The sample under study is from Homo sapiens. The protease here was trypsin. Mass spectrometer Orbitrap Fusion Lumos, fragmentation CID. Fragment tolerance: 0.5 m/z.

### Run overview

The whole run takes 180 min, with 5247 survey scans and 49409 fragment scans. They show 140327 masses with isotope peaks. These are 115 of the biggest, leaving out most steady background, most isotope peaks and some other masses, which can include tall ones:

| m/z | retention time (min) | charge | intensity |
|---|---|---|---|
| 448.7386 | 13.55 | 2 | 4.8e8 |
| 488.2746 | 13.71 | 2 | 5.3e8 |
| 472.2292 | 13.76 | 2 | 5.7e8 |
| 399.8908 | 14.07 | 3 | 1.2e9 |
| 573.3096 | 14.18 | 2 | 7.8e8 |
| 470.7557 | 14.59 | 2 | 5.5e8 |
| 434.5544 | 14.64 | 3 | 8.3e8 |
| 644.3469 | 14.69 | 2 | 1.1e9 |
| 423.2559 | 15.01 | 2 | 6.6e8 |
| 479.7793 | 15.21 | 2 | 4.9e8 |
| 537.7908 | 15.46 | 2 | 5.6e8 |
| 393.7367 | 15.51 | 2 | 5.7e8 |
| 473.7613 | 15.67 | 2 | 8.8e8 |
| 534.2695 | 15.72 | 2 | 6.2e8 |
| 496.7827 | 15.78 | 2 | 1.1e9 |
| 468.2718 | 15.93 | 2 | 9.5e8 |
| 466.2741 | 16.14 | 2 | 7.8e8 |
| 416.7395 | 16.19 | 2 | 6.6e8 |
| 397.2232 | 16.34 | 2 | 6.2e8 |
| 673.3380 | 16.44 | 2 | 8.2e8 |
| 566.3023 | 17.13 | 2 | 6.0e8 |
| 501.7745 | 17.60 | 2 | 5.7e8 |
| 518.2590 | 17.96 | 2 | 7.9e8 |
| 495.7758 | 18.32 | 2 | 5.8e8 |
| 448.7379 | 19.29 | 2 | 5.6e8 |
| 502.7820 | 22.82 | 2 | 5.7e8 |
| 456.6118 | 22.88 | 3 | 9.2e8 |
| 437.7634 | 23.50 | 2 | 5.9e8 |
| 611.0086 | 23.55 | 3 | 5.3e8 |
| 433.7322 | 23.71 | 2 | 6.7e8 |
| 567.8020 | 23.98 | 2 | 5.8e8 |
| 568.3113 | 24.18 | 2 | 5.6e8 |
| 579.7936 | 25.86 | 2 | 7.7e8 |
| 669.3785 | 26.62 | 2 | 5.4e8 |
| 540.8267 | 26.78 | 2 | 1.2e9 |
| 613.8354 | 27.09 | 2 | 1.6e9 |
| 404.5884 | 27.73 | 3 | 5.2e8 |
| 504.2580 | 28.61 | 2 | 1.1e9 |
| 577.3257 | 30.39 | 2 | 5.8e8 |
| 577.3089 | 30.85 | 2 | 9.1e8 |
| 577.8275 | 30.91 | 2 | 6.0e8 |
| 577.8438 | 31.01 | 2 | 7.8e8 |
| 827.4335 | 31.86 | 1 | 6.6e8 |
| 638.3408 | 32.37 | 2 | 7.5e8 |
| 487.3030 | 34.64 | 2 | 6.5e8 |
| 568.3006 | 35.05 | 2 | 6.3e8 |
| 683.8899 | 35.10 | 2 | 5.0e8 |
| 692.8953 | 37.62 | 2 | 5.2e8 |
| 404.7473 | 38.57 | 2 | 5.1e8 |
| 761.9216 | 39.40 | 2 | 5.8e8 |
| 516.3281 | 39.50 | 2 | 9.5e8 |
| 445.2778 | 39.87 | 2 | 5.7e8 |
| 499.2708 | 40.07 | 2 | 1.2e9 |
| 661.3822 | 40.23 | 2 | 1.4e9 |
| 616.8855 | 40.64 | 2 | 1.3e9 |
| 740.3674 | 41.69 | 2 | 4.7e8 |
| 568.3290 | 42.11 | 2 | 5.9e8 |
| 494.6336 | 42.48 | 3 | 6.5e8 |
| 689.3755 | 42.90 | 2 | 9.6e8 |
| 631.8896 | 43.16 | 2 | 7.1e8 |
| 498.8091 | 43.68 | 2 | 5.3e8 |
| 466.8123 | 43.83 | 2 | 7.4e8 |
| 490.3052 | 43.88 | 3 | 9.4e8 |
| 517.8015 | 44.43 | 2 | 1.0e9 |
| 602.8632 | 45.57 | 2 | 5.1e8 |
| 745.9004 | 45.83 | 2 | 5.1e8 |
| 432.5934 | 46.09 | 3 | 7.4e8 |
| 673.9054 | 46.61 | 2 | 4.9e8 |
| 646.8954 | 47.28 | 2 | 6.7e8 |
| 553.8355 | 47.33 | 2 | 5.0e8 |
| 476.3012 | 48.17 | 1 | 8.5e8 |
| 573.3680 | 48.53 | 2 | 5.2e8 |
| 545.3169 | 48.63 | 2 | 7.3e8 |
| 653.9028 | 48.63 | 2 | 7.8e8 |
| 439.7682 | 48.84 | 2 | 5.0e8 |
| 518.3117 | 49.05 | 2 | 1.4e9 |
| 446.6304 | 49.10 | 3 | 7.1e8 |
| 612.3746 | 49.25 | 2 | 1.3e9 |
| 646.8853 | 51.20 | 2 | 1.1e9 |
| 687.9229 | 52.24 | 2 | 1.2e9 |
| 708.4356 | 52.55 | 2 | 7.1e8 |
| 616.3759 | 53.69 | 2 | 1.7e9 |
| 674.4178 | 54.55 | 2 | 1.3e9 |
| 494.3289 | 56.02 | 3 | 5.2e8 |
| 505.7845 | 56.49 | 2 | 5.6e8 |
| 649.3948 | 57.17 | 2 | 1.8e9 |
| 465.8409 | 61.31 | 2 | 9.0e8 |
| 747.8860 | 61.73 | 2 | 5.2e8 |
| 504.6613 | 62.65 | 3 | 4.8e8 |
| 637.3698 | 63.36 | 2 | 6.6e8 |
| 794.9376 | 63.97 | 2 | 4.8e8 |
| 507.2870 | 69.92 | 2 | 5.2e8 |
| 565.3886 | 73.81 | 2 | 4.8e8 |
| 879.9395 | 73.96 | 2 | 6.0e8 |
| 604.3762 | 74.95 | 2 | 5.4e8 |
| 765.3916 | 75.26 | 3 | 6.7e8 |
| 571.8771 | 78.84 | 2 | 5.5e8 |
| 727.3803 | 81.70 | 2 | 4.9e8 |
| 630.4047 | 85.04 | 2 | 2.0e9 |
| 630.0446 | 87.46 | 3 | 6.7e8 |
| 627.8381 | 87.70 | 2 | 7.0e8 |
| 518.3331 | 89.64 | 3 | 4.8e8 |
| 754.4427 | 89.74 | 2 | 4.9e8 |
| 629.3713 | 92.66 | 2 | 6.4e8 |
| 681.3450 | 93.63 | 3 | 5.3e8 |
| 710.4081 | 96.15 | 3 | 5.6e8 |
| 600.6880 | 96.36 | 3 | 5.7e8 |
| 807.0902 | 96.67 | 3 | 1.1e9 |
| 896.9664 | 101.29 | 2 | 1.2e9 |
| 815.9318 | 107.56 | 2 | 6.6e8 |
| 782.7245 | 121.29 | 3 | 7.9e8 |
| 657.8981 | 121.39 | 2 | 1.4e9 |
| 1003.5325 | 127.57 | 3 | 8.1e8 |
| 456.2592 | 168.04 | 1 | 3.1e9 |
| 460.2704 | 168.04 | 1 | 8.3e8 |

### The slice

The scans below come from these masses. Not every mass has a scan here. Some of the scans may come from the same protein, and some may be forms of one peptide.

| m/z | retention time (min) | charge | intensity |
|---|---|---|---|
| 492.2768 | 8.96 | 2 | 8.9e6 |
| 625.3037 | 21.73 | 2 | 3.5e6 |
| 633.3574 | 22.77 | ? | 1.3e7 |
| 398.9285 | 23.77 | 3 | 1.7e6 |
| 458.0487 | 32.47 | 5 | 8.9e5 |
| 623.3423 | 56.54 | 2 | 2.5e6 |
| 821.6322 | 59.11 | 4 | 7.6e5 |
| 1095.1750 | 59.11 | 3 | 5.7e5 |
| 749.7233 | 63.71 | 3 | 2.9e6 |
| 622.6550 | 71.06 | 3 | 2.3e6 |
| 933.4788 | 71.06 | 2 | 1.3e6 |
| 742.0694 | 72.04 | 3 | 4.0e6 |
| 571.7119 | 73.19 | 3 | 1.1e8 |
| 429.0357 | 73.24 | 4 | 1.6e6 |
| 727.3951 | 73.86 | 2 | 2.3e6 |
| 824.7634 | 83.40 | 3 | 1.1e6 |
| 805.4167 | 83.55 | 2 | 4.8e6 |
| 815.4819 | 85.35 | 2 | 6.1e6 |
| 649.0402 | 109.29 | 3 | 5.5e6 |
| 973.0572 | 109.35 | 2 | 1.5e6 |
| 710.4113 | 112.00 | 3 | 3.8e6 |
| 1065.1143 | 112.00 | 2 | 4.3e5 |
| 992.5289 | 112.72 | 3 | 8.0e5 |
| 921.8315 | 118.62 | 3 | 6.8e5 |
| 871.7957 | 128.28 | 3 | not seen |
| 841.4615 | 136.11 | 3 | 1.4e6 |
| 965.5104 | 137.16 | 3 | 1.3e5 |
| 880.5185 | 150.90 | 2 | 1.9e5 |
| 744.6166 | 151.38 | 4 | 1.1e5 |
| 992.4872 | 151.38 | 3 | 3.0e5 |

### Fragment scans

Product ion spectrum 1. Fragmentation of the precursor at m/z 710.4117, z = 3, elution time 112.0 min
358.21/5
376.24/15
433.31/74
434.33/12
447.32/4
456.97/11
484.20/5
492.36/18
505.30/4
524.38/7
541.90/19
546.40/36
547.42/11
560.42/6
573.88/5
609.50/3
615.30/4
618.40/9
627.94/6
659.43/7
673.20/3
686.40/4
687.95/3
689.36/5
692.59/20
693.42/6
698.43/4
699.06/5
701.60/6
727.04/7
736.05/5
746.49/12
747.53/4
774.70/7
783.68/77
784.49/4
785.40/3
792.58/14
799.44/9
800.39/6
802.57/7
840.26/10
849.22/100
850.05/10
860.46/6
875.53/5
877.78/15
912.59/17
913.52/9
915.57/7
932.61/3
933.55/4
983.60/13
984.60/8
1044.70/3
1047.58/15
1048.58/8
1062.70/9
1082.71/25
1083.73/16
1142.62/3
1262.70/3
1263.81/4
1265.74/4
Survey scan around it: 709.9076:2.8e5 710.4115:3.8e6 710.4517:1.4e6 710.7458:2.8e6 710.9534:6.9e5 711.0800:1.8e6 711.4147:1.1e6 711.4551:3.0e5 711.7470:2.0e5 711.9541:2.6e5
Suggested sequence: [+229.1629]-VNDQLIAVN[+0.9840]GESLLGK[+229.1629]
Estimated probability: 0.95
Protein: Partitioning defective 3 homolog (PARD3, Q8TEW0)
Labelled peaks: y1 (376.24), y2 (433.31), y3 (546.40), y4 (659.43), y5 (746.49), y6 (875.53), y7 (932.61), y8 (1047.58), y8 2+ (524.38), y9 2+ (573.88), y10 2+ (609.50), b4 (686.40), b5 (799.44), b6 (912.59), b6 2+ (456.97), b7 (983.60), b7 2+ (492.36), b8 (1082.71), b8 2+ (541.90), b10 2+ (627.94), b11 2+ (692.59), b12 2+ (736.05), b13 2+ (792.58), b14 2+ (849.22), b15 2+ (877.78), y7-NH3 (915.57), b13-H2O 2+ (783.68), b14-H2O 2+ (840.26), y2 isotope (434.33), y3 isotope (547.42), y5 isotope (747.53), b5 isotope (800.39), b6 isotope (913.52), b7 isotope (984.60), y8 isotope (1048.58), b8 isotope (1083.73)

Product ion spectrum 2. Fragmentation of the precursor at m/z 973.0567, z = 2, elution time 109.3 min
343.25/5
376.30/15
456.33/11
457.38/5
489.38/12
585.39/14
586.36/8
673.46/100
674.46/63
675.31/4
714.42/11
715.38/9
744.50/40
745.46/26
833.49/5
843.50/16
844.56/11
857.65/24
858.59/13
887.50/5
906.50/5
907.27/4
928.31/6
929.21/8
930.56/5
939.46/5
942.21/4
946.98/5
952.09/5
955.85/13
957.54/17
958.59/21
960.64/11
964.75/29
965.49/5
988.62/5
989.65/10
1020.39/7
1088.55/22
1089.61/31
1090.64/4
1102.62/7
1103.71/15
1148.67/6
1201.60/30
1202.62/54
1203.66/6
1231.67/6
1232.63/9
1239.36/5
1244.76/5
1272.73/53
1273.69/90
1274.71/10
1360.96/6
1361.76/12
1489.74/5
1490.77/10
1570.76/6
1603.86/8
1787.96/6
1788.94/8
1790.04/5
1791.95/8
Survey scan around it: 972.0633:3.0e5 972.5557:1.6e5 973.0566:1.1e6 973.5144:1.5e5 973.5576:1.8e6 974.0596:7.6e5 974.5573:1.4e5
Suggested sequence: [+229.1629]-LIEEENMLAPSLK[+229.1629]
Estimated probability: 0.99
Protein: Gamma-tubulin complex component 4 (TUBGCP4, Q9UGJ1)
Labelled peaks: y1 (376.30), y2 (489.38), y4 (673.46), y5 (744.50), y6 (857.65), y7 (988.62), y8 (1102.62), y9 (1231.67), y11 (1489.74), b1 (343.25), b2 (456.33), b3 (585.39), b4 (714.42), b5 (843.50), b6 (957.54), b7 (1088.55), b8 (1201.60), b9 (1272.73), b6-H2O (939.46), a9 (1244.76), y6 isotope (858.59)

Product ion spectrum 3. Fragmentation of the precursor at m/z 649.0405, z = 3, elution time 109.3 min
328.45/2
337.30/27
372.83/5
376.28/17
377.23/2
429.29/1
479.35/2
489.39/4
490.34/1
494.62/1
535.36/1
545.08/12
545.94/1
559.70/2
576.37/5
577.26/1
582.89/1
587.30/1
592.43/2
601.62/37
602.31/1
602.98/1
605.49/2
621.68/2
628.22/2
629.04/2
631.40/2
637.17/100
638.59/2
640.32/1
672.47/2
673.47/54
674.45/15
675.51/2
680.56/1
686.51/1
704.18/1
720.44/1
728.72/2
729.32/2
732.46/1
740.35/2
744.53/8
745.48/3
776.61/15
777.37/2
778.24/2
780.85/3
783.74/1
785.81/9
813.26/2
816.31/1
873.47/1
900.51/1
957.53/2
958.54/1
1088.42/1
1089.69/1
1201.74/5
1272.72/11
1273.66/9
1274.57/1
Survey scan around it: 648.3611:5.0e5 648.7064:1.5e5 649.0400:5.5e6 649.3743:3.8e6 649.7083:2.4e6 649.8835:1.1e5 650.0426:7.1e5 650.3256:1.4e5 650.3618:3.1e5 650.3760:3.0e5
The same neutral mass as scan 2, at another charge and at about the same time. The peaks in common include scan 2's b6, b8, b9, y1, y2, y4 and y5.
Suggested sequence: [+229.1629]-LIEEENMLAPSLK[+229.1629]
Estimated probability: 0.99
Protein: Gamma-tubulin complex component 4 (TUBGCP4, Q9UGJ1)
Labelled peaks: y1 (376.28), y2 (489.39), y3 (576.37), y4 (673.47), y4 2+ (337.30), y5 (744.53), y5 2+ (372.83), b6 (957.53), b6 2+ (479.35), b7 2+ (545.08), b8 (1201.74), b8 2+ (601.62), b9 (1272.72), b9 2+ (637.17), b12 2+ (785.81), b12-H2O 2+ (776.61), y1 isotope (377.23), y2 isotope (490.34), y3 isotope (577.26), y4 isotope (674.45), b6 isotope (958.54), b9 isotope (1273.66)

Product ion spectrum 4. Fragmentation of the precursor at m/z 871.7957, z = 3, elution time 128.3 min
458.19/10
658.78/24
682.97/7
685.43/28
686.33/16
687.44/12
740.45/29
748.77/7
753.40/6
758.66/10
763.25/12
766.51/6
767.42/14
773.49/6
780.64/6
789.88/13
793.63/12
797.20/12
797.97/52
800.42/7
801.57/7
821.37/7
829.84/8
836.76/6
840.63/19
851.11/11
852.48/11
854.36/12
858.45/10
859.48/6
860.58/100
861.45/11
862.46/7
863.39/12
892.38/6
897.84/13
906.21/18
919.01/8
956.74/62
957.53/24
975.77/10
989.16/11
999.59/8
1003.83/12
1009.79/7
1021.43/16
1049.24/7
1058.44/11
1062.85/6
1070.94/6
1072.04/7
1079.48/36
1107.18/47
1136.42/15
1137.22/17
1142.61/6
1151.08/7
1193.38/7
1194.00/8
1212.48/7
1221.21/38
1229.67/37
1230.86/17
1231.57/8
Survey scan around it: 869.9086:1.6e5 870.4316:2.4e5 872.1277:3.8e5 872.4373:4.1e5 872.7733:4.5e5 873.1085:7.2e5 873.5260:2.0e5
Suggested sequence: not identified

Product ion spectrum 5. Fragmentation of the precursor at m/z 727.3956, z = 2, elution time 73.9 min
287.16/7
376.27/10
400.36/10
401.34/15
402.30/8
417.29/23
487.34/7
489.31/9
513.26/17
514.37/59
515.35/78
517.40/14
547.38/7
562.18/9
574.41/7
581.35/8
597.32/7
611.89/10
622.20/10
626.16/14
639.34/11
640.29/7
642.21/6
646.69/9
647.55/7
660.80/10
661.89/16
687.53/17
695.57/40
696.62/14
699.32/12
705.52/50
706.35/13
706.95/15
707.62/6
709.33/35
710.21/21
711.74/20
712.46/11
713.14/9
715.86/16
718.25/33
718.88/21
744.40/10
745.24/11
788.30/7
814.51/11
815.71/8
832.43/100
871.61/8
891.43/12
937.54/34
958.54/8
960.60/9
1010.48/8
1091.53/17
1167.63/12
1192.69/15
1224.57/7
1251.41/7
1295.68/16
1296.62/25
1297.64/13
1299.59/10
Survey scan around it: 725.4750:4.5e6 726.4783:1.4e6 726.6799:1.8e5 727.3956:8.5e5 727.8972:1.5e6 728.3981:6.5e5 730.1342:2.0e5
Suggested sequence: [+229.1629]-GTEGLGFSITSR
Estimated probability: 0.99
Protein: Partitioning defective 3 homolog (PARD3, Q8TEW0)
Labelled peaks: y9 (937.54), y11 (1167.63), b1 (287.16), b3 (517.40), b4 (574.41), b5 (687.53), b6 (744.40), b7 (891.43), b9 (1091.53), b10 (1192.69), b8-H2O (960.60), a3 (489.31), prec-H2O 2+ (718.25)

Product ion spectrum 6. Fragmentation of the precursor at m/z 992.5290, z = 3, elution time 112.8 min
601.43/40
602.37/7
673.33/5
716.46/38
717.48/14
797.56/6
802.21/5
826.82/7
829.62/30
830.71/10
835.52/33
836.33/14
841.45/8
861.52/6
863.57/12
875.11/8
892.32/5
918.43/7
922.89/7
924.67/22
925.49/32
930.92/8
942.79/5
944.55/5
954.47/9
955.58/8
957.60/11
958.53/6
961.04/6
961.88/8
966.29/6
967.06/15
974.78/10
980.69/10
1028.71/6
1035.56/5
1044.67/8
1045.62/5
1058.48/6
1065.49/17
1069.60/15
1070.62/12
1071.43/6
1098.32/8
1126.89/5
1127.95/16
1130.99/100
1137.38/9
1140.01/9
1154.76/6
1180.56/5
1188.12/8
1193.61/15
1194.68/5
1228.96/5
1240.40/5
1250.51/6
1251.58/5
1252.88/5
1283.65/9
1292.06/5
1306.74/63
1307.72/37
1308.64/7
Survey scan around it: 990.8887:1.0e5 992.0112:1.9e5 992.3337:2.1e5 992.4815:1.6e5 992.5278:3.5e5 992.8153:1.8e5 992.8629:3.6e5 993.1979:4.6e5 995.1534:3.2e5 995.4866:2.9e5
Suggested sequence: [+229.1629]-NLESSTGFQIPSQELASQIDPQK[+229.1629]
Estimated probability: 0.99
Protein: Zinc finger protein 281 (ZNF281, Q9Y2X9)
Labelled peaks: y3 (601.43), y4 (716.46), y5 (829.62), y6 (957.60), y7 (1044.67), y13 2+ (835.52), b4 (673.33), b6 (861.52), b7 (918.43), b8 (1065.49), b9 (1193.61), b10 (1306.74), b19 2+ (1130.99), b20 2+ (1188.12), y3 isotope (602.37), y4 isotope (717.48), y5 isotope (830.71), y6 isotope (958.53), y7 isotope (1045.62), b9 isotope (1194.68), b10 isotope (1307.72)

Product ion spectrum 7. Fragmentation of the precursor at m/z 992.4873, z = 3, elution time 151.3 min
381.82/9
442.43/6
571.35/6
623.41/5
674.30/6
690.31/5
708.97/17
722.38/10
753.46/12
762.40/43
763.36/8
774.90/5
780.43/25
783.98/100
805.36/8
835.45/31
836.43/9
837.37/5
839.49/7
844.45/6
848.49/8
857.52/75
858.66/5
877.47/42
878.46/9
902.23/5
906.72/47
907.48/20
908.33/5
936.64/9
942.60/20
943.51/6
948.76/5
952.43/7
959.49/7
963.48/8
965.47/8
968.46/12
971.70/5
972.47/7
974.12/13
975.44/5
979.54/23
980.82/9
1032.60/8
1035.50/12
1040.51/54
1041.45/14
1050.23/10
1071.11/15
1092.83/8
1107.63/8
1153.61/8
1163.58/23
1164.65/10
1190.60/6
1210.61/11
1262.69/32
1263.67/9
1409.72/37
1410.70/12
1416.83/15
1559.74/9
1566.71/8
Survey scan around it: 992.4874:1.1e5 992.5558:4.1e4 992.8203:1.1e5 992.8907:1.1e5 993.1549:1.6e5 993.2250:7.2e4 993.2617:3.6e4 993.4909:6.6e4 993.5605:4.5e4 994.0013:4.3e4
Suggested sequence: [+229.1629]-VLEC[+47.9847]LASGIVM[+15.9949]PDGSGIYDPC[+57.0215]EK[+229.1629]
Estimated probability: 0.85
Protein: Interleukin enhancer-binding factor 3 (ILF3, Q12906)
Labelled peaks: y4 (762.40), y4 2+ (381.82), y5 (877.47), y6 (1040.51), y7 (1153.61), y8 (1210.61), y12 (1566.71), y12 2+ (783.98), y13 2+ (857.52), y14 2+ (906.72), y15 2+ (963.48), y17 2+ (1035.50), y18 2+ (1071.11), b2 (442.43), b3 (571.35), b4 (722.38), b5 (835.45), b9 (1163.58), b10 (1262.69), b11 (1409.72), b17 2+ (968.46), b18 2+ (1050.23), b19 2+ (1107.63), y12-H2O 2+ (774.90), y13-H2O 2+ (848.49), b7-H2O (975.44), b8-H2O (1032.60), b17-H2O 2+ (959.49), a7 (965.47), y4 isotope (763.36), b5 isotope (836.43), y5 isotope (878.46), y6 isotope (1041.45), b9 isotope (1164.65), b10 isotope (1263.67), b11 isotope (1410.70)

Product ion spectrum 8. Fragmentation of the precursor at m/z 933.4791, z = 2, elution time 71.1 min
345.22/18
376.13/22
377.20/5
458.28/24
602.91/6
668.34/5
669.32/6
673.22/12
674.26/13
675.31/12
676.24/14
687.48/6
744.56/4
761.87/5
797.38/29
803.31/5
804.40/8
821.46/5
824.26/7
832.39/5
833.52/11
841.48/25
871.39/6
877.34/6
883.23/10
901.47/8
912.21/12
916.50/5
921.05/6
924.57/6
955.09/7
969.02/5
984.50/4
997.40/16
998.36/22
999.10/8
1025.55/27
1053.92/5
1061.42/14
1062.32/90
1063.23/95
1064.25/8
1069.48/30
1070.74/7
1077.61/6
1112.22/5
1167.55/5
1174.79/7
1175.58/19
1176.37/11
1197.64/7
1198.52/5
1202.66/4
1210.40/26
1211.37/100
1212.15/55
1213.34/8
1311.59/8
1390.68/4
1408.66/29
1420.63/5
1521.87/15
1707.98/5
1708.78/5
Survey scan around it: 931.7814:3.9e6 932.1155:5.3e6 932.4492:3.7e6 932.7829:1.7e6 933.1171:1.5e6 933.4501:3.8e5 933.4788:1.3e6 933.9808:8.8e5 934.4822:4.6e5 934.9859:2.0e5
Suggested sequence: [+229.1629]-DLPNGDIDEYEK[+229.1629]
Estimated probability: 0.99
Protein: ATP-dependent RNA helicase DDX50 (DDX50, Q9BQ39)
Labelled peaks: y1 (376.13), y3 (668.34), y4 (797.38), y6 (1025.55), y8 (1197.64), y9 (1311.59), y10 (1408.66), y11 (1521.87), b1 (345.22), b2 (458.28), b4 (669.32), b6 (841.48), b8 (1069.48), y10-H2O (1390.68), prec-H2O 2+ (924.57), y1 isotope (377.20)

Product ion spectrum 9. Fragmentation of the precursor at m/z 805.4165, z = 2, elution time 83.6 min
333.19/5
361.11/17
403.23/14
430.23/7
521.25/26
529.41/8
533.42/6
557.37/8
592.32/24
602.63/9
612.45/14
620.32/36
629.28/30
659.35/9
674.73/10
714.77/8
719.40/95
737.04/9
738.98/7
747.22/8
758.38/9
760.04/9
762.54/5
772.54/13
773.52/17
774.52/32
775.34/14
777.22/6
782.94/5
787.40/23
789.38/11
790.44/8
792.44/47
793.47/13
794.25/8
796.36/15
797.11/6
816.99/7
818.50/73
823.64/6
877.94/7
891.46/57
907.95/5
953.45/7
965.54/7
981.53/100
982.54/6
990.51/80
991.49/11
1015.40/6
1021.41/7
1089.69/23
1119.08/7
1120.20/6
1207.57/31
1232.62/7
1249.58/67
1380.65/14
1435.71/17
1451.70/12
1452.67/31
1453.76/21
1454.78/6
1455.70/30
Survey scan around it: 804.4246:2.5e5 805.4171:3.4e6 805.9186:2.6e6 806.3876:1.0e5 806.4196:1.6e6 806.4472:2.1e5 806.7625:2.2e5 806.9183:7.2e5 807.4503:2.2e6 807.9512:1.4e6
Suggested sequence: [+229.1629]-MC[+57.0215]VVVYPEVER
Estimated probability: 0.99
Protein: Large neutral amino acids transporter small subunit 2 (SLC7A8, Q9UHI5)
Labelled peaks: y3 (403.23), y5 (629.28), y6 (792.44), y7 (891.46), y8 (990.51), y9 (1089.69), y10 (1249.58), b1 (361.11), b2 (521.25), b3 (620.32), b4 (719.40), b5 (818.50), b6 (981.53), b8 (1207.57), b10 (1435.71), y10-NH3 (1232.62), a1 (333.19), a3 (592.32), a6 (953.45), prec-H2O 2+ (796.36), y6 isotope (793.47), b6 isotope (982.54), y8 isotope (991.49)

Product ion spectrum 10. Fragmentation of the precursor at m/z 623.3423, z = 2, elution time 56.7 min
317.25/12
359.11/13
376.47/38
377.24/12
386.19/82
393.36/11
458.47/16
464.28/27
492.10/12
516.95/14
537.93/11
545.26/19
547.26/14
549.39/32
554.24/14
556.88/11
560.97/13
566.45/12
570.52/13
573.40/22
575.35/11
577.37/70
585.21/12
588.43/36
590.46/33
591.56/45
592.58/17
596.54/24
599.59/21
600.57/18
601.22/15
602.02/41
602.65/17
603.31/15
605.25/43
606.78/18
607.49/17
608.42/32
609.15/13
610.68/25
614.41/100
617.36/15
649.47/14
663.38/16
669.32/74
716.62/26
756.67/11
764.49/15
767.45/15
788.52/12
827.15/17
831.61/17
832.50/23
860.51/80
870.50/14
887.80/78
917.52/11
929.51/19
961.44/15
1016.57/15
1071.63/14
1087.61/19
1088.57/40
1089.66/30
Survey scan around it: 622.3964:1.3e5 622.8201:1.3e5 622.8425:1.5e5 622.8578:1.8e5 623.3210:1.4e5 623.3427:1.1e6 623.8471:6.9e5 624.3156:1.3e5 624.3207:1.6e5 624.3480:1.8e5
Suggested sequence: [+229.1629]-SFLPGEGPGR
Estimated probability: 0.70
Protein: SH3 and PX domain-containing protein 2B (SH3PXD2B, A1X283), if the peptide is right
Labelled peaks: y4 (386.19), y7 (669.32), y9 (929.51), b1 (317.25), b2 (464.28), b3 (577.37), b6 (860.51), b7 (917.52), b9 (1071.63), y6-H2O (554.24), a3 (549.39), a6 (832.50), prec-H2O 2+ (614.41)

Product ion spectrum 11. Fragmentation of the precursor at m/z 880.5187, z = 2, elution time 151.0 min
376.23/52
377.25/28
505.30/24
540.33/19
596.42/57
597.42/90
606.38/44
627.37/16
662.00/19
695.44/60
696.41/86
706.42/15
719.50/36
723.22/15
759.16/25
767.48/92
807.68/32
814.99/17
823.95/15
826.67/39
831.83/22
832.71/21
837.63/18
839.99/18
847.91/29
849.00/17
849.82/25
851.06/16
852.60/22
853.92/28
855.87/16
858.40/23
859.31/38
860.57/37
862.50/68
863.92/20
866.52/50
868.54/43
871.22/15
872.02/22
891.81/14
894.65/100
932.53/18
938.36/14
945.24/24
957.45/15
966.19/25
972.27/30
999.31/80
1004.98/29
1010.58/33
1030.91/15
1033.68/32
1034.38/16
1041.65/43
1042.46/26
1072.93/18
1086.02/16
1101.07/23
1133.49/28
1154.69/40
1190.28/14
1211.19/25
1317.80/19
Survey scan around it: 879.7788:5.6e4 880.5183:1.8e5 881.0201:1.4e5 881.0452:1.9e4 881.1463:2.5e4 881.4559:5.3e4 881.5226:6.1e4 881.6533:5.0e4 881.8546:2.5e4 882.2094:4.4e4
Suggested sequence: [+229.1629]-NVYLFPGIPELLR
Estimated probability: 0.90
Protein: FAD synthase (FLAD1, Q8NFF5)
Labelled peaks: y5 (627.37), y8 (894.65), y9 (1041.65), y10 (1154.69), y11 (1317.80), b3 (606.38), b4 (719.50), b5 (866.52), y9 isotope (1042.46)

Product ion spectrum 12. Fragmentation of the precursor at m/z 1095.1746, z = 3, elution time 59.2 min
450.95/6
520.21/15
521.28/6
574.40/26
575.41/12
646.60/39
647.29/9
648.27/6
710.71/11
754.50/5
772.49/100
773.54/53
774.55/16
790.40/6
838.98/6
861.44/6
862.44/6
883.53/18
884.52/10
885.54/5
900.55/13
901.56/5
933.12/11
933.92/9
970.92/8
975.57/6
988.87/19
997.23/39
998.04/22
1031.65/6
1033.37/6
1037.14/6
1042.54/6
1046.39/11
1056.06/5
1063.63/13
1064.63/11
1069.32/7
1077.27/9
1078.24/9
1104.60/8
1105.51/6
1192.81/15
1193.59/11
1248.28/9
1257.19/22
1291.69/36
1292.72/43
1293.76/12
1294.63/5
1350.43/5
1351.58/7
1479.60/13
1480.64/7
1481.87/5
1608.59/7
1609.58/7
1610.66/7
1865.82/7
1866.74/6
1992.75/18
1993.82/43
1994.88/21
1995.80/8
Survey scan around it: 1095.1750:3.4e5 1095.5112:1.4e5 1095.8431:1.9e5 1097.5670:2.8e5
Suggested sequence: [+229.1629]-GSGTEEANEDMEEQQQPMYQPTPTK[+229.1629]
Estimated probability: 0.99
Protein: Large neutral amino acids transporter small subunit 2 (SLC7A8, Q9UHI5)
Labelled peaks: y3 (574.40), y5 (772.49), y6 (900.55), y6 2+ (450.95), y7 (1063.63), y9 (1291.69), y9 2+ (646.60), y10 2+ (710.71), b6 (790.40), b7 (861.44), b8 (975.57), b9 (1104.60), b12 (1479.60), b13 (1608.59), b15 2+ (933.12), b16 (1992.75), b16 2+ (997.23), b19 2+ (1192.81), y5-H2O (754.50), y6-NH3 (883.53), y3 isotope (575.41), y5 isotope (773.54), y6-NH3 isotope (884.52), y6 isotope (901.56), y7 isotope (1064.63), b9 isotope (1105.51), b12 isotope (1480.64), b13 isotope (1609.58)

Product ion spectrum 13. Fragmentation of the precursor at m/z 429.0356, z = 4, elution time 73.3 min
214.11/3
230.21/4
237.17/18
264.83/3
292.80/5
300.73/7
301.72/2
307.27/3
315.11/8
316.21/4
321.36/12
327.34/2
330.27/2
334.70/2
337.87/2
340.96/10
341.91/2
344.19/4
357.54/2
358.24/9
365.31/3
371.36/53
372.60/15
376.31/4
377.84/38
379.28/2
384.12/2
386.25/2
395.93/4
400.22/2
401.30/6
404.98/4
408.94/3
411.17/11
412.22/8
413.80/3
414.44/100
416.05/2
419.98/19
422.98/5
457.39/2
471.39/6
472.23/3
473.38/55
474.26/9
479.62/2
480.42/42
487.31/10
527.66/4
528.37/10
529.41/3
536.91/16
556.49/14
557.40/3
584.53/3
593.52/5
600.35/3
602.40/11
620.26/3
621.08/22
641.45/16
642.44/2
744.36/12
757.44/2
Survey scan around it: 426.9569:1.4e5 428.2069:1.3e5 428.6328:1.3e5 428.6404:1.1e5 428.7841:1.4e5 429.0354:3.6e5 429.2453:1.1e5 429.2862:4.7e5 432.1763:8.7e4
Suggested sequence: [+229.1629]-VAQILK[+229.1629]EPK[+229.1629]
Estimated probability: 0.99
Protein: ATP synthase peripheral stalk subunit OSCP, mitochondrial (ATP5PO, P48047)
Labelled peaks: y1 (376.31), y2 (473.38), y2 2+ (237.17), y3 (602.40), y4 2+ (480.42), y5 2+ (536.91), y6 2+ (593.52), b2 (400.22), b3 (528.37), b4 (641.45), b4 2+ (321.36), b5 2+ (377.84), b6 2+ (556.49), b7 2+ (621.08), y1-H2O or y5 3+ (358.24), y2 isotope (474.26), b3 isotope (529.41), b4 isotope (642.44)

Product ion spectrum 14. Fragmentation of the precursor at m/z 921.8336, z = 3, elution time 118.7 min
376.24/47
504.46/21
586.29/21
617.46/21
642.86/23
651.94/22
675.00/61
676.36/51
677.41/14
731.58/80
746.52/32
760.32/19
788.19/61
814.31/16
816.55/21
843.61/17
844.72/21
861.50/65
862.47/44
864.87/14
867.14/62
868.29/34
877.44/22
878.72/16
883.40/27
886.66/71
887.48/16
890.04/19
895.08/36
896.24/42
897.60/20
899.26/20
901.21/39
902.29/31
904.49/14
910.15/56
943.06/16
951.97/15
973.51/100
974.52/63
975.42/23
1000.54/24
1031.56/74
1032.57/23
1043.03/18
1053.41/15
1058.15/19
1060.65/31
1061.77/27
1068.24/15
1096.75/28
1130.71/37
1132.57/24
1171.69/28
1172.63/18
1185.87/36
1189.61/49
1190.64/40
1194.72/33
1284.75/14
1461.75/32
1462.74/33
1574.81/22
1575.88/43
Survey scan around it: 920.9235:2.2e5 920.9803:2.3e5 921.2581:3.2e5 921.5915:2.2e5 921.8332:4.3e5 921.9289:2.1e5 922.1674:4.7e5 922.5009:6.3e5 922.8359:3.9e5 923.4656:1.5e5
Suggested sequence: [+229.1629]-SVEMPTVSSSGGIIGTGIDELQK[+229.1629]
Estimated probability: 0.99
Protein: Zinc finger protein 281 (ZNF281, Q9Y2X9)
Labelled peaks: y1 (376.24), y2 (504.46), y3 (617.46), y4 (746.52), y5 (861.50), y6 (974.52), y7 (1031.56), y8 (1132.57), y9 (1189.61), y10 2+ (651.94), y16 2+ (896.24), b4 (676.36), b7 (973.51), b8 (1060.65), b12 2+ (675.00), b13 (1461.75), b13 2+ (731.58), b14 (1574.81), b14 2+ (788.19), b15 2+ (816.55), b16 2+ (867.14), b18 2+ (951.97), b21 2+ (1130.71), b22 2+ (1194.72), y9-H2O (1171.69), y10-H2O (1284.75), b17-H2O 2+ (886.66), b18-H2O 2+ (943.06), b19-H2O 2+ (1000.54), b22-H2O 2+ (1185.87), y15-H2O 2+ or y5-H2O (843.61), b4 isotope (677.41), y5 isotope (862.47), y6 isotope (975.42), y9 isotope (1190.64), b13 isotope (1462.74)

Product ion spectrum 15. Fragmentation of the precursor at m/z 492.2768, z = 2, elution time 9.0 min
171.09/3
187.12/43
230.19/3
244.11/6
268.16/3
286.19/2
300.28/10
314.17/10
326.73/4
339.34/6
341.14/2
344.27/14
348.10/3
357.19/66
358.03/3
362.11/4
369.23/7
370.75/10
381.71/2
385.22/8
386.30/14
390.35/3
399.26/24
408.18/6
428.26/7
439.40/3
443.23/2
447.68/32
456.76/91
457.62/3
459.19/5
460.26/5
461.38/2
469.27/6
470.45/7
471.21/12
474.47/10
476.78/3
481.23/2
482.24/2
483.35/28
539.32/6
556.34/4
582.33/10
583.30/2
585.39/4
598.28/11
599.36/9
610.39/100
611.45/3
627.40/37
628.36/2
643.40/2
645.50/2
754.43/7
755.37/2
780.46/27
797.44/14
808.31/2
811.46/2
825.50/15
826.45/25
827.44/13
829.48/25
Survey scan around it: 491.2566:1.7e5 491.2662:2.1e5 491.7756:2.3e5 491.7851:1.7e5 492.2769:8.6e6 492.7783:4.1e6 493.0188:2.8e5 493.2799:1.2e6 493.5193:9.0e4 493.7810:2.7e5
Suggested sequence: [+229.1629]-EPAAGPGR
Estimated probability: 0.90
Protein: Microtubule-associated protein 6 (MAP6, Q96JE9)
Labelled peaks: y4 (386.30), b4 (598.28), y4-NH3 (369.23), a2 (428.26), prec-H2O 2+ (483.35)

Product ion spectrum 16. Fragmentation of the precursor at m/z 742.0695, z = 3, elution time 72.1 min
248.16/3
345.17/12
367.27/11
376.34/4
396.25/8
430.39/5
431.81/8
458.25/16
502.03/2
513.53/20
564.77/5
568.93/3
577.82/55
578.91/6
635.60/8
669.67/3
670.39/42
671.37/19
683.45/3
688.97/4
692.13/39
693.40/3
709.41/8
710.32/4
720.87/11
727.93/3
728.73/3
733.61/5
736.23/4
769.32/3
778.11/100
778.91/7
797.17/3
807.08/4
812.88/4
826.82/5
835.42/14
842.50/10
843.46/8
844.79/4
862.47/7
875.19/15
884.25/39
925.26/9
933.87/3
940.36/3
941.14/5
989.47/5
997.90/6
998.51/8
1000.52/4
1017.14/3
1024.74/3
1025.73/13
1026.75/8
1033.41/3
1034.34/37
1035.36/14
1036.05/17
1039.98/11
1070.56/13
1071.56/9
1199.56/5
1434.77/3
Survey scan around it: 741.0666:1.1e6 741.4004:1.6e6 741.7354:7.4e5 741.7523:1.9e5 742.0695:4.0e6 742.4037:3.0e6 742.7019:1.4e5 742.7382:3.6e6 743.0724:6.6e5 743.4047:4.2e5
Compared with scan 8, the neutral mass is about 358.24 Da heavier. Recurring here: that scan's b1, b2 and y1. Shifted by that mass: scan 8's b6 to 1199.56 (b9 here).
Suggested sequence: [+229.1629]-DLPN[+0.9840]GDIDEYEK[+229.1629]K[+229.1629]
Estimated probability: 0.98
Protein: ATP-dependent RNA helicase DDX50 (DDX50, Q9BQ39)
Labelled peaks: y1 (376.34), y2 (733.61), y2 2+ (367.27), y3 (862.47), y3 2+ (431.81), y4 (1025.73), y4 2+ (513.53), y5 2+ (577.82), y6 2+ (635.60), y7 2+ (692.13), y9 2+ (778.11), y10 2+ (835.42), y11 2+ (884.25), b1 (345.17), b2 (458.25), b4 (670.39), b6 (842.50), b8 (1070.56), b9 (1199.56), b12 2+ (925.26), y11-H2O 2+ (875.19), b5-H2O (709.41), a2 (430.39), prec-H2O 3+ (736.23), b4 isotope (671.37), y4 isotope (1026.75), b8 isotope (1071.56)

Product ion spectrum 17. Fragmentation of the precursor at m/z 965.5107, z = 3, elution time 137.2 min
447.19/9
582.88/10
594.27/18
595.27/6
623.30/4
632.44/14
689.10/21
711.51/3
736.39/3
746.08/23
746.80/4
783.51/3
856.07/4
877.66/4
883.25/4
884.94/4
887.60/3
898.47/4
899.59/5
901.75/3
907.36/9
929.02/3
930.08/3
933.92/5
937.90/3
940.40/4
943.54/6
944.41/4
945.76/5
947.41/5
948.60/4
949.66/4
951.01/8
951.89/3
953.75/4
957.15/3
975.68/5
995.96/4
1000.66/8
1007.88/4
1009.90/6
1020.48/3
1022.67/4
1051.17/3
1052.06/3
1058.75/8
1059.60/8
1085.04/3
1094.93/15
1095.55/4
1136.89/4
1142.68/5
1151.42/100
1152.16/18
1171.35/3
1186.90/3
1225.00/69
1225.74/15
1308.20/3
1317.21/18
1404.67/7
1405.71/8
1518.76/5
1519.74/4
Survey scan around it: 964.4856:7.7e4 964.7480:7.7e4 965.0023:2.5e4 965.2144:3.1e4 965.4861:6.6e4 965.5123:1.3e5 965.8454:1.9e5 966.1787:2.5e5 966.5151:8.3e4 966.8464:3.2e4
Suggested sequence: [+229.1629]-QHAAVLEEGVLNPETTVVAIFPSPM[+15.9949]
Estimated probability: 0.90
Protein: Bifunctional 3'-phosphoadenosine 5'-phosphosulfate synthase 1 (PAPSS1, O43252)
Labelled peaks: y4 (447.19), y5 (594.27), y13 (1404.67), y14 (1518.76), b5 (736.39), b9 2+ (582.88), b10 2+ (632.44), b11 2+ (689.10), b12 2+ (746.08), b19 2+ (1094.93), b20 2+ (1151.42), b21 2+ (1225.00), b23 2+ (1317.21), b16-H2O 2+ (951.01), b17-H2O 2+ (1000.66), y5 isotope (595.27), y13 isotope (1405.71), y14 isotope (1519.74)

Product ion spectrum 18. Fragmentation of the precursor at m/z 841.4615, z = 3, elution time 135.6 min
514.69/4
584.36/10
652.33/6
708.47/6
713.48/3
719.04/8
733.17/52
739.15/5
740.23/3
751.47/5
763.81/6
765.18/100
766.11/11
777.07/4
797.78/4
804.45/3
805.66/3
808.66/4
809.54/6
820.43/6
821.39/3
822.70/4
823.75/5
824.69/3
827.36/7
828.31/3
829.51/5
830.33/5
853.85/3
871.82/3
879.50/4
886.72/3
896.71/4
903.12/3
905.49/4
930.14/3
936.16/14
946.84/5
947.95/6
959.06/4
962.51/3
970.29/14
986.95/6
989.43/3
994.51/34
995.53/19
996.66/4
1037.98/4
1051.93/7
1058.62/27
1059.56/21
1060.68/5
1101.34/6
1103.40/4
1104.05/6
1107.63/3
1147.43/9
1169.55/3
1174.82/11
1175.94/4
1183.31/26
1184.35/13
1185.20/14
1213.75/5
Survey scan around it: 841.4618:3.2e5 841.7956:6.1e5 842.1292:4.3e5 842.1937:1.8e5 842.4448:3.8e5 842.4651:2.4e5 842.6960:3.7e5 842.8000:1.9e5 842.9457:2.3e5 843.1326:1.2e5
Suggested sequence: [+229.1629]-SSFTVQDLK[+229.1629]PFTEYVFR
Estimated probability: 0.99
Protein: Interleukin-6 receptor subunit beta (IL6ST, P40189)
Labelled peaks: y4 (584.36), y5 (713.48), y8 (1058.62), y9 2+ (708.47), y10 2+ (765.18), y13 2+ (936.16), b4 (652.33), b5 (751.47), b6 (879.50), b7 (994.51), b8 (1107.63), b9 2+ (733.17), b13 2+ (970.29), b16 2+ (1174.82), b7 isotope (995.53), y8 isotope (1059.56)

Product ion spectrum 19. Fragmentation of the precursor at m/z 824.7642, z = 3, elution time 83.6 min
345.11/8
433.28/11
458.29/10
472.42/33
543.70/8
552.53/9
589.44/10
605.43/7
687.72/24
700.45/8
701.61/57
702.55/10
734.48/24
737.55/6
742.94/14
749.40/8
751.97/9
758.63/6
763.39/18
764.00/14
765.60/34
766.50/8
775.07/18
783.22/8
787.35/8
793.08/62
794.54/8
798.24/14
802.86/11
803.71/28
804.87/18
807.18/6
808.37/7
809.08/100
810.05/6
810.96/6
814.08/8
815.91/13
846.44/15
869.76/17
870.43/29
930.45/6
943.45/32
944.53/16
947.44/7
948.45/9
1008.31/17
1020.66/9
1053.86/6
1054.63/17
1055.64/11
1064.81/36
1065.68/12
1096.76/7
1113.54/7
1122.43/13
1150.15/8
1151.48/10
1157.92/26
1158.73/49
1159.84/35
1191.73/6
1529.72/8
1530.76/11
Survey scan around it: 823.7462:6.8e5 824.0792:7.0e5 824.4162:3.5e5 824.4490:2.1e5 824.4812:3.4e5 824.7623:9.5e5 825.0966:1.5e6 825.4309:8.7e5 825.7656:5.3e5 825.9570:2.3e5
Suggested sequence: [+229.1629]-DLFEGRPPMEQPPC[+57.0215]GVGK[+229.1629]
Estimated probability: 0.99
Protein: Transcription elongation factor A protein-like 1 (TCEAL1, Q15170)
Labelled peaks: y2 (433.28), y4 (589.44), y5 (749.40), y6 (846.44), y7 (943.45), y7 2+ (472.42), y14 2+ (870.43), y16 2+ (1008.31), y17 2+ (1064.81), b1 (345.11), b2 (458.29), b3 (605.43), b4 (734.48), b6 (947.44), b10 2+ (701.61), b11 (1529.72), b11 2+ (765.60), b12 2+ (814.08), b16 2+ (1020.66), y8-NH3 (1054.63), b6-NH3 (930.45), a8 (1113.54), y12 2+ or a5 (763.39), y7 isotope (944.53), y8-NH3 isotope (1055.64)

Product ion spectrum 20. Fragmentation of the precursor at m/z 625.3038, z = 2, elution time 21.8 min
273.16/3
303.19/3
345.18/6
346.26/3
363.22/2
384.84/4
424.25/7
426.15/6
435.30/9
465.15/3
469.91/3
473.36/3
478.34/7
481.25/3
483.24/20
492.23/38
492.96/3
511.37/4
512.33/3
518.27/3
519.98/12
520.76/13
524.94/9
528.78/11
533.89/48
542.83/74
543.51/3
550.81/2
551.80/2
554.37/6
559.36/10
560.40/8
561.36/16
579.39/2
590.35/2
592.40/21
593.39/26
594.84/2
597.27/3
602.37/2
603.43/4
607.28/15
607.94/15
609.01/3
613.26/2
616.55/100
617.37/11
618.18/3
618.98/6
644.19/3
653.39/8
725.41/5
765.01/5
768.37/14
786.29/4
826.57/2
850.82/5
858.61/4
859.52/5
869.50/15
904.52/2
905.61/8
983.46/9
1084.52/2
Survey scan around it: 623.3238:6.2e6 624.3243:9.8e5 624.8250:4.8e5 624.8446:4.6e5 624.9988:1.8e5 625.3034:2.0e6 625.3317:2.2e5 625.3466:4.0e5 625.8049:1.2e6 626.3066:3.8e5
Suggested sequence: [+229.1629]-GHTQDTNTF
Estimated probability: 0.99
Protein: FAD synthase (FLAD1, Q8NFF5)
Labelled peaks: y5 (597.27), y6 (725.41), b2 (424.25), b4 (653.39), b5 (768.37), b6 (869.50), b6 2+ (435.30), b7 (983.46), b7 2+ (492.23), b8 (1084.52), b8 2+ (542.83), y3-H2O (363.22), y4-NH3 (465.15), b8-H2O 2+ (533.89), prec-H2O 2+ (616.55)

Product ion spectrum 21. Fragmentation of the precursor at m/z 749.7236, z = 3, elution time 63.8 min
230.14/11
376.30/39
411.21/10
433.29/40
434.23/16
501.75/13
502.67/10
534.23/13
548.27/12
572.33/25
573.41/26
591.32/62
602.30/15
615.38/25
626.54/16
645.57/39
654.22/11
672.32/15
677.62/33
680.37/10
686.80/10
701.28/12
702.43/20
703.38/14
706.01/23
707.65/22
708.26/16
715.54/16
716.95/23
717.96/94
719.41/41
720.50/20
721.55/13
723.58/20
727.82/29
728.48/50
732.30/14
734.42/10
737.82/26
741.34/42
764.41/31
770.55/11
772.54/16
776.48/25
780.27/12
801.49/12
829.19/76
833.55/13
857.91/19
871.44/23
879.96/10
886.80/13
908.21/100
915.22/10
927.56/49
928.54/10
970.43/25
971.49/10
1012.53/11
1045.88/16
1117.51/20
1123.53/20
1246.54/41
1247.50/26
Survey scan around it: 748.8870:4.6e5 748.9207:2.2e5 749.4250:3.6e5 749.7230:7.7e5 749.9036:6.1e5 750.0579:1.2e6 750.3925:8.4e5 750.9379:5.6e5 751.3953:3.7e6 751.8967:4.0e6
Suggested sequence: [+229.1629]-GATGEPEVM[+15.9949]EPALEGTGK[+229.1629]
Estimated probability: 0.99
Protein: Nucleolar protein 6 (NOL6, Q9H6R4)
Labelled peaks: y1 (376.30), y2 (433.29), y3 (534.23), y4 (591.32), y6 (833.55), b7 (871.44), b8 (970.43), b9 (1117.51), b10 (1246.54), b11 2+ (672.32), b13 2+ (764.41), b14 2+ (829.19), b16 2+ (908.21), y5-H2O (702.43), b17-H2O 2+ (927.56), y2 isotope (434.23), b8 isotope (971.49), b10 isotope (1247.50)

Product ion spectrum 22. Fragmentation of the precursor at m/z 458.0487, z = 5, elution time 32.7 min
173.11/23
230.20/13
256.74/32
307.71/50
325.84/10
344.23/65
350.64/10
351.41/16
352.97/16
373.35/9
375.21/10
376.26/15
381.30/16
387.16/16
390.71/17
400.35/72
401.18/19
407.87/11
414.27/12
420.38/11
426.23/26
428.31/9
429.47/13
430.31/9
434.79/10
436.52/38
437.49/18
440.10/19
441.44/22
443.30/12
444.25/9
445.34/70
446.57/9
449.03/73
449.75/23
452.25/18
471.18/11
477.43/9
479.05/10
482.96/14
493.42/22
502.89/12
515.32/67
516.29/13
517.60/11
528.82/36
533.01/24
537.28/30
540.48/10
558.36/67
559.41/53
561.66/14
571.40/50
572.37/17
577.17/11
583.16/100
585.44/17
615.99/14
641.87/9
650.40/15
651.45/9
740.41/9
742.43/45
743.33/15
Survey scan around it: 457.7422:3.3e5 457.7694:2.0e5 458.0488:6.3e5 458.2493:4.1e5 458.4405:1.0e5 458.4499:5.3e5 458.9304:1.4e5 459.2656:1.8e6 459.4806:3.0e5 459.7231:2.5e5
Suggested sequence: [+229.1629]-NPVHNGHALLM[+15.9949]QDTHK[+229.1629]
Estimated probability: 0.99
Protein: Bifunctional 3'-phosphoadenosine 5'-phosphosulfate synthase 1 (PAPSS1, O43252)
Labelled peaks: y1 (376.26), y3 2+ (307.71), y13 3+ (583.16), b1 (344.23), b3 (540.48), b8 2+ (528.82), b9 2+ (585.44), b10 2+ (641.87), b13 3+ (558.36)

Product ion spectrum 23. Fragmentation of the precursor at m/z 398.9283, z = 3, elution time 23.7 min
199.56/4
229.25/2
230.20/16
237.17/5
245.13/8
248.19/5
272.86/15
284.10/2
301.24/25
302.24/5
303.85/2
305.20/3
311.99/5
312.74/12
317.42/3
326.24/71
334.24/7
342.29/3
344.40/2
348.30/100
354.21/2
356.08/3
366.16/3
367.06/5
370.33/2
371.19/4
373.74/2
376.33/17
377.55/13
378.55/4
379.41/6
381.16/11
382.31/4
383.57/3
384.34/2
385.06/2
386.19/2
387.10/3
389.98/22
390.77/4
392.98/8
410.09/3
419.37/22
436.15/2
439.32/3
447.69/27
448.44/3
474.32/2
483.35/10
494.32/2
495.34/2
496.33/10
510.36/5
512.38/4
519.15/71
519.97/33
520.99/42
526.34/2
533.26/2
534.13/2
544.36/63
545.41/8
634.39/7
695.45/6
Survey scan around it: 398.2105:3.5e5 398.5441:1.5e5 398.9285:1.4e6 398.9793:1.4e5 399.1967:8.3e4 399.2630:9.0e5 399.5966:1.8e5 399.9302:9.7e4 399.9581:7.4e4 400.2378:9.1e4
Suggested sequence: [+229.1629]-APPRPAK[+229.1629]
Estimated probability: 0.95
Protein: SH3 and PX domain-containing protein 2B (SH3PXD2B, A1X283)
Labelled peaks: y1 (376.33), y3 (544.36), y3 2+ (272.86), b1 (301.24), b4 2+ (326.24), a2 (370.33), prec-H2O 3+ (392.98), y3 isotope (545.41)

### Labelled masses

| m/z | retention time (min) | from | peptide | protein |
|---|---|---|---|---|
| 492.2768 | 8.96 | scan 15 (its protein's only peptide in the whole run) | [+229.1629]-EPAAGPGR | MAP6 (rests on one peptide) |
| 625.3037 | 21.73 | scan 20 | [+229.1629]-GHTQDTNTF | FLAD1 |
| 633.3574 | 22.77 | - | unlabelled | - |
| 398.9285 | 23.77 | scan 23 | [+229.1629]-APPRPAK[+229.1629] | SH3PXD2B |
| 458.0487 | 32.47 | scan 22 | [+229.1629]-NPVHNGHALLM[+15.9949]QDTHK[+229.1629] | PAPSS1 |
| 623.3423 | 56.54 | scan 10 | [+229.1629]-SFLPGEGPGR (uncertain) | SH3PXD2B, if the peptide is right |
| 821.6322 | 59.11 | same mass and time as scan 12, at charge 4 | [+229.1629]-GSGTEEANEDMEEQQQPMYQPTPTK[+229.1629] | SLC7A8 |
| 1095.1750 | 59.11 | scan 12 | [+229.1629]-GSGTEEANEDMEEQQQPMYQPTPTK[+229.1629] | SLC7A8 |
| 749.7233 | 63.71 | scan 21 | [+229.1629]-GATGEPEVM[+15.9949]EPALEGTGK[+229.1629] | NOL6 |
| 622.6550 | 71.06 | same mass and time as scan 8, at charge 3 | [+229.1629]-DLPNGDIDEYEK[+229.1629] | DDX50 |
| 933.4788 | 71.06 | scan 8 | [+229.1629]-DLPNGDIDEYEK[+229.1629] | DDX50 |
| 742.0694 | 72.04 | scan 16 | [+229.1629]-DLPN[+0.9840]GDIDEYEK[+229.1629]K[+229.1629] | DDX50 |
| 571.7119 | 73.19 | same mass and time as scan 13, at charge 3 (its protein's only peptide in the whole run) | [+229.1629]-VAQILK[+229.1629]EPK[+229.1629] | ATP5PO (rests on one peptide) |
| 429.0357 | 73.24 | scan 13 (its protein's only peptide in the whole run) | [+229.1629]-VAQILK[+229.1629]EPK[+229.1629] | ATP5PO (rests on one peptide) |
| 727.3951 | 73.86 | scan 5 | [+229.1629]-GTEGLGFSITSR | PARD3 |
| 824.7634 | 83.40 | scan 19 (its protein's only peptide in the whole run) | [+229.1629]-DLFEGRPPMEQPPC[+57.0215]GVGK[+229.1629] | TCEAL1 (rests on one peptide) |
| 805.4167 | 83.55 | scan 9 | [+229.1629]-MC[+57.0215]VVVYPEVER | SLC7A8 |
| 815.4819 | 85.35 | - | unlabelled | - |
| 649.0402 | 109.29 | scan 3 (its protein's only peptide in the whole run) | [+229.1629]-LIEEENMLAPSLK[+229.1629] | TUBGCP4 (rests on one peptide) |
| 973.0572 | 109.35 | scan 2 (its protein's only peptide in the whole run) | [+229.1629]-LIEEENMLAPSLK[+229.1629] | TUBGCP4 (rests on one peptide) |
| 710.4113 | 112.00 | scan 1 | [+229.1629]-VNDQLIAVN[+0.9840]GESLLGK[+229.1629] | PARD3 |
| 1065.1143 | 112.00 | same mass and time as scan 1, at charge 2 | [+229.1629]-VNDQLIAVN[+0.9840]GESLLGK[+229.1629] | PARD3 |
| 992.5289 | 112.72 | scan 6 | [+229.1629]-NLESSTGFQIPSQELASQIDPQK[+229.1629] | ZNF281 |
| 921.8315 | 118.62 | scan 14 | [+229.1629]-SVEMPTVSSSGGIIGTGIDELQK[+229.1629] | ZNF281 |
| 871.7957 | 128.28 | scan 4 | unlabelled | - |
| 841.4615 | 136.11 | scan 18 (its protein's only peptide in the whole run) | [+229.1629]-SSFTVQDLK[+229.1629]PFTEYVFR | IL6ST (rests on one peptide) |
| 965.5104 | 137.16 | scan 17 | [+229.1629]-QHAAVLEEGVLNPETTVVAIFPSPM[+15.9949] | PAPSS1 |
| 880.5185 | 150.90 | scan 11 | [+229.1629]-NVYLFPGIPELLR | FLAD1 |
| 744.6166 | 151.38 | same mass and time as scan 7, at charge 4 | [+229.1629]-VLEC[+47.9847]LASGIVM[+15.9949]PDGSGIYDPC[+57.0215]EK[+229.1629] | ILF3 |
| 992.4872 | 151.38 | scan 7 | [+229.1629]-VLEC[+47.9847]LASGIVM[+15.9949]PDGSGIYDPC[+57.0215]EK[+229.1629] | ILF3 |

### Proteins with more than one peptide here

- Scans 1 and 5: 2 peptides of Partitioning defective 3 homolog (PARD3, Q8TEW0). These scans cover residues 467-478 and 638-653 of its 1356 residues.
- Scans 6 and 14: 2 peptides of Zinc finger protein 281 (ZNF281, Q9Y2X9). These scans cover residues 438-460 and 796-818 of its 895 residues.
- Scans 8 and 16: 2 peptides of ATP-dependent RNA helicase DDX50 (DDX50, Q9BQ39). These scans cover residues 95-107 of its 737 residues.
- Scans 9 and 12: 2 peptides of Large neutral amino acids transporter small subunit 2 (SLC7A8, Q9UHI5). These scans cover residues 490-525 of its 535 residues.
- Scans 11 and 20: 2 peptides of FAD synthase (FLAD1, Q8NFF5). These scans cover residues 125-133 and 250-262 of its 587 residues.
- Scans 17 and 22: 2 peptides of Bifunctional 3'-phosphoadenosine 5'-phosphosulfate synthase 1 (PAPSS1, O43252). These scans cover residues 422-437 and 471-495 of its 624 residues.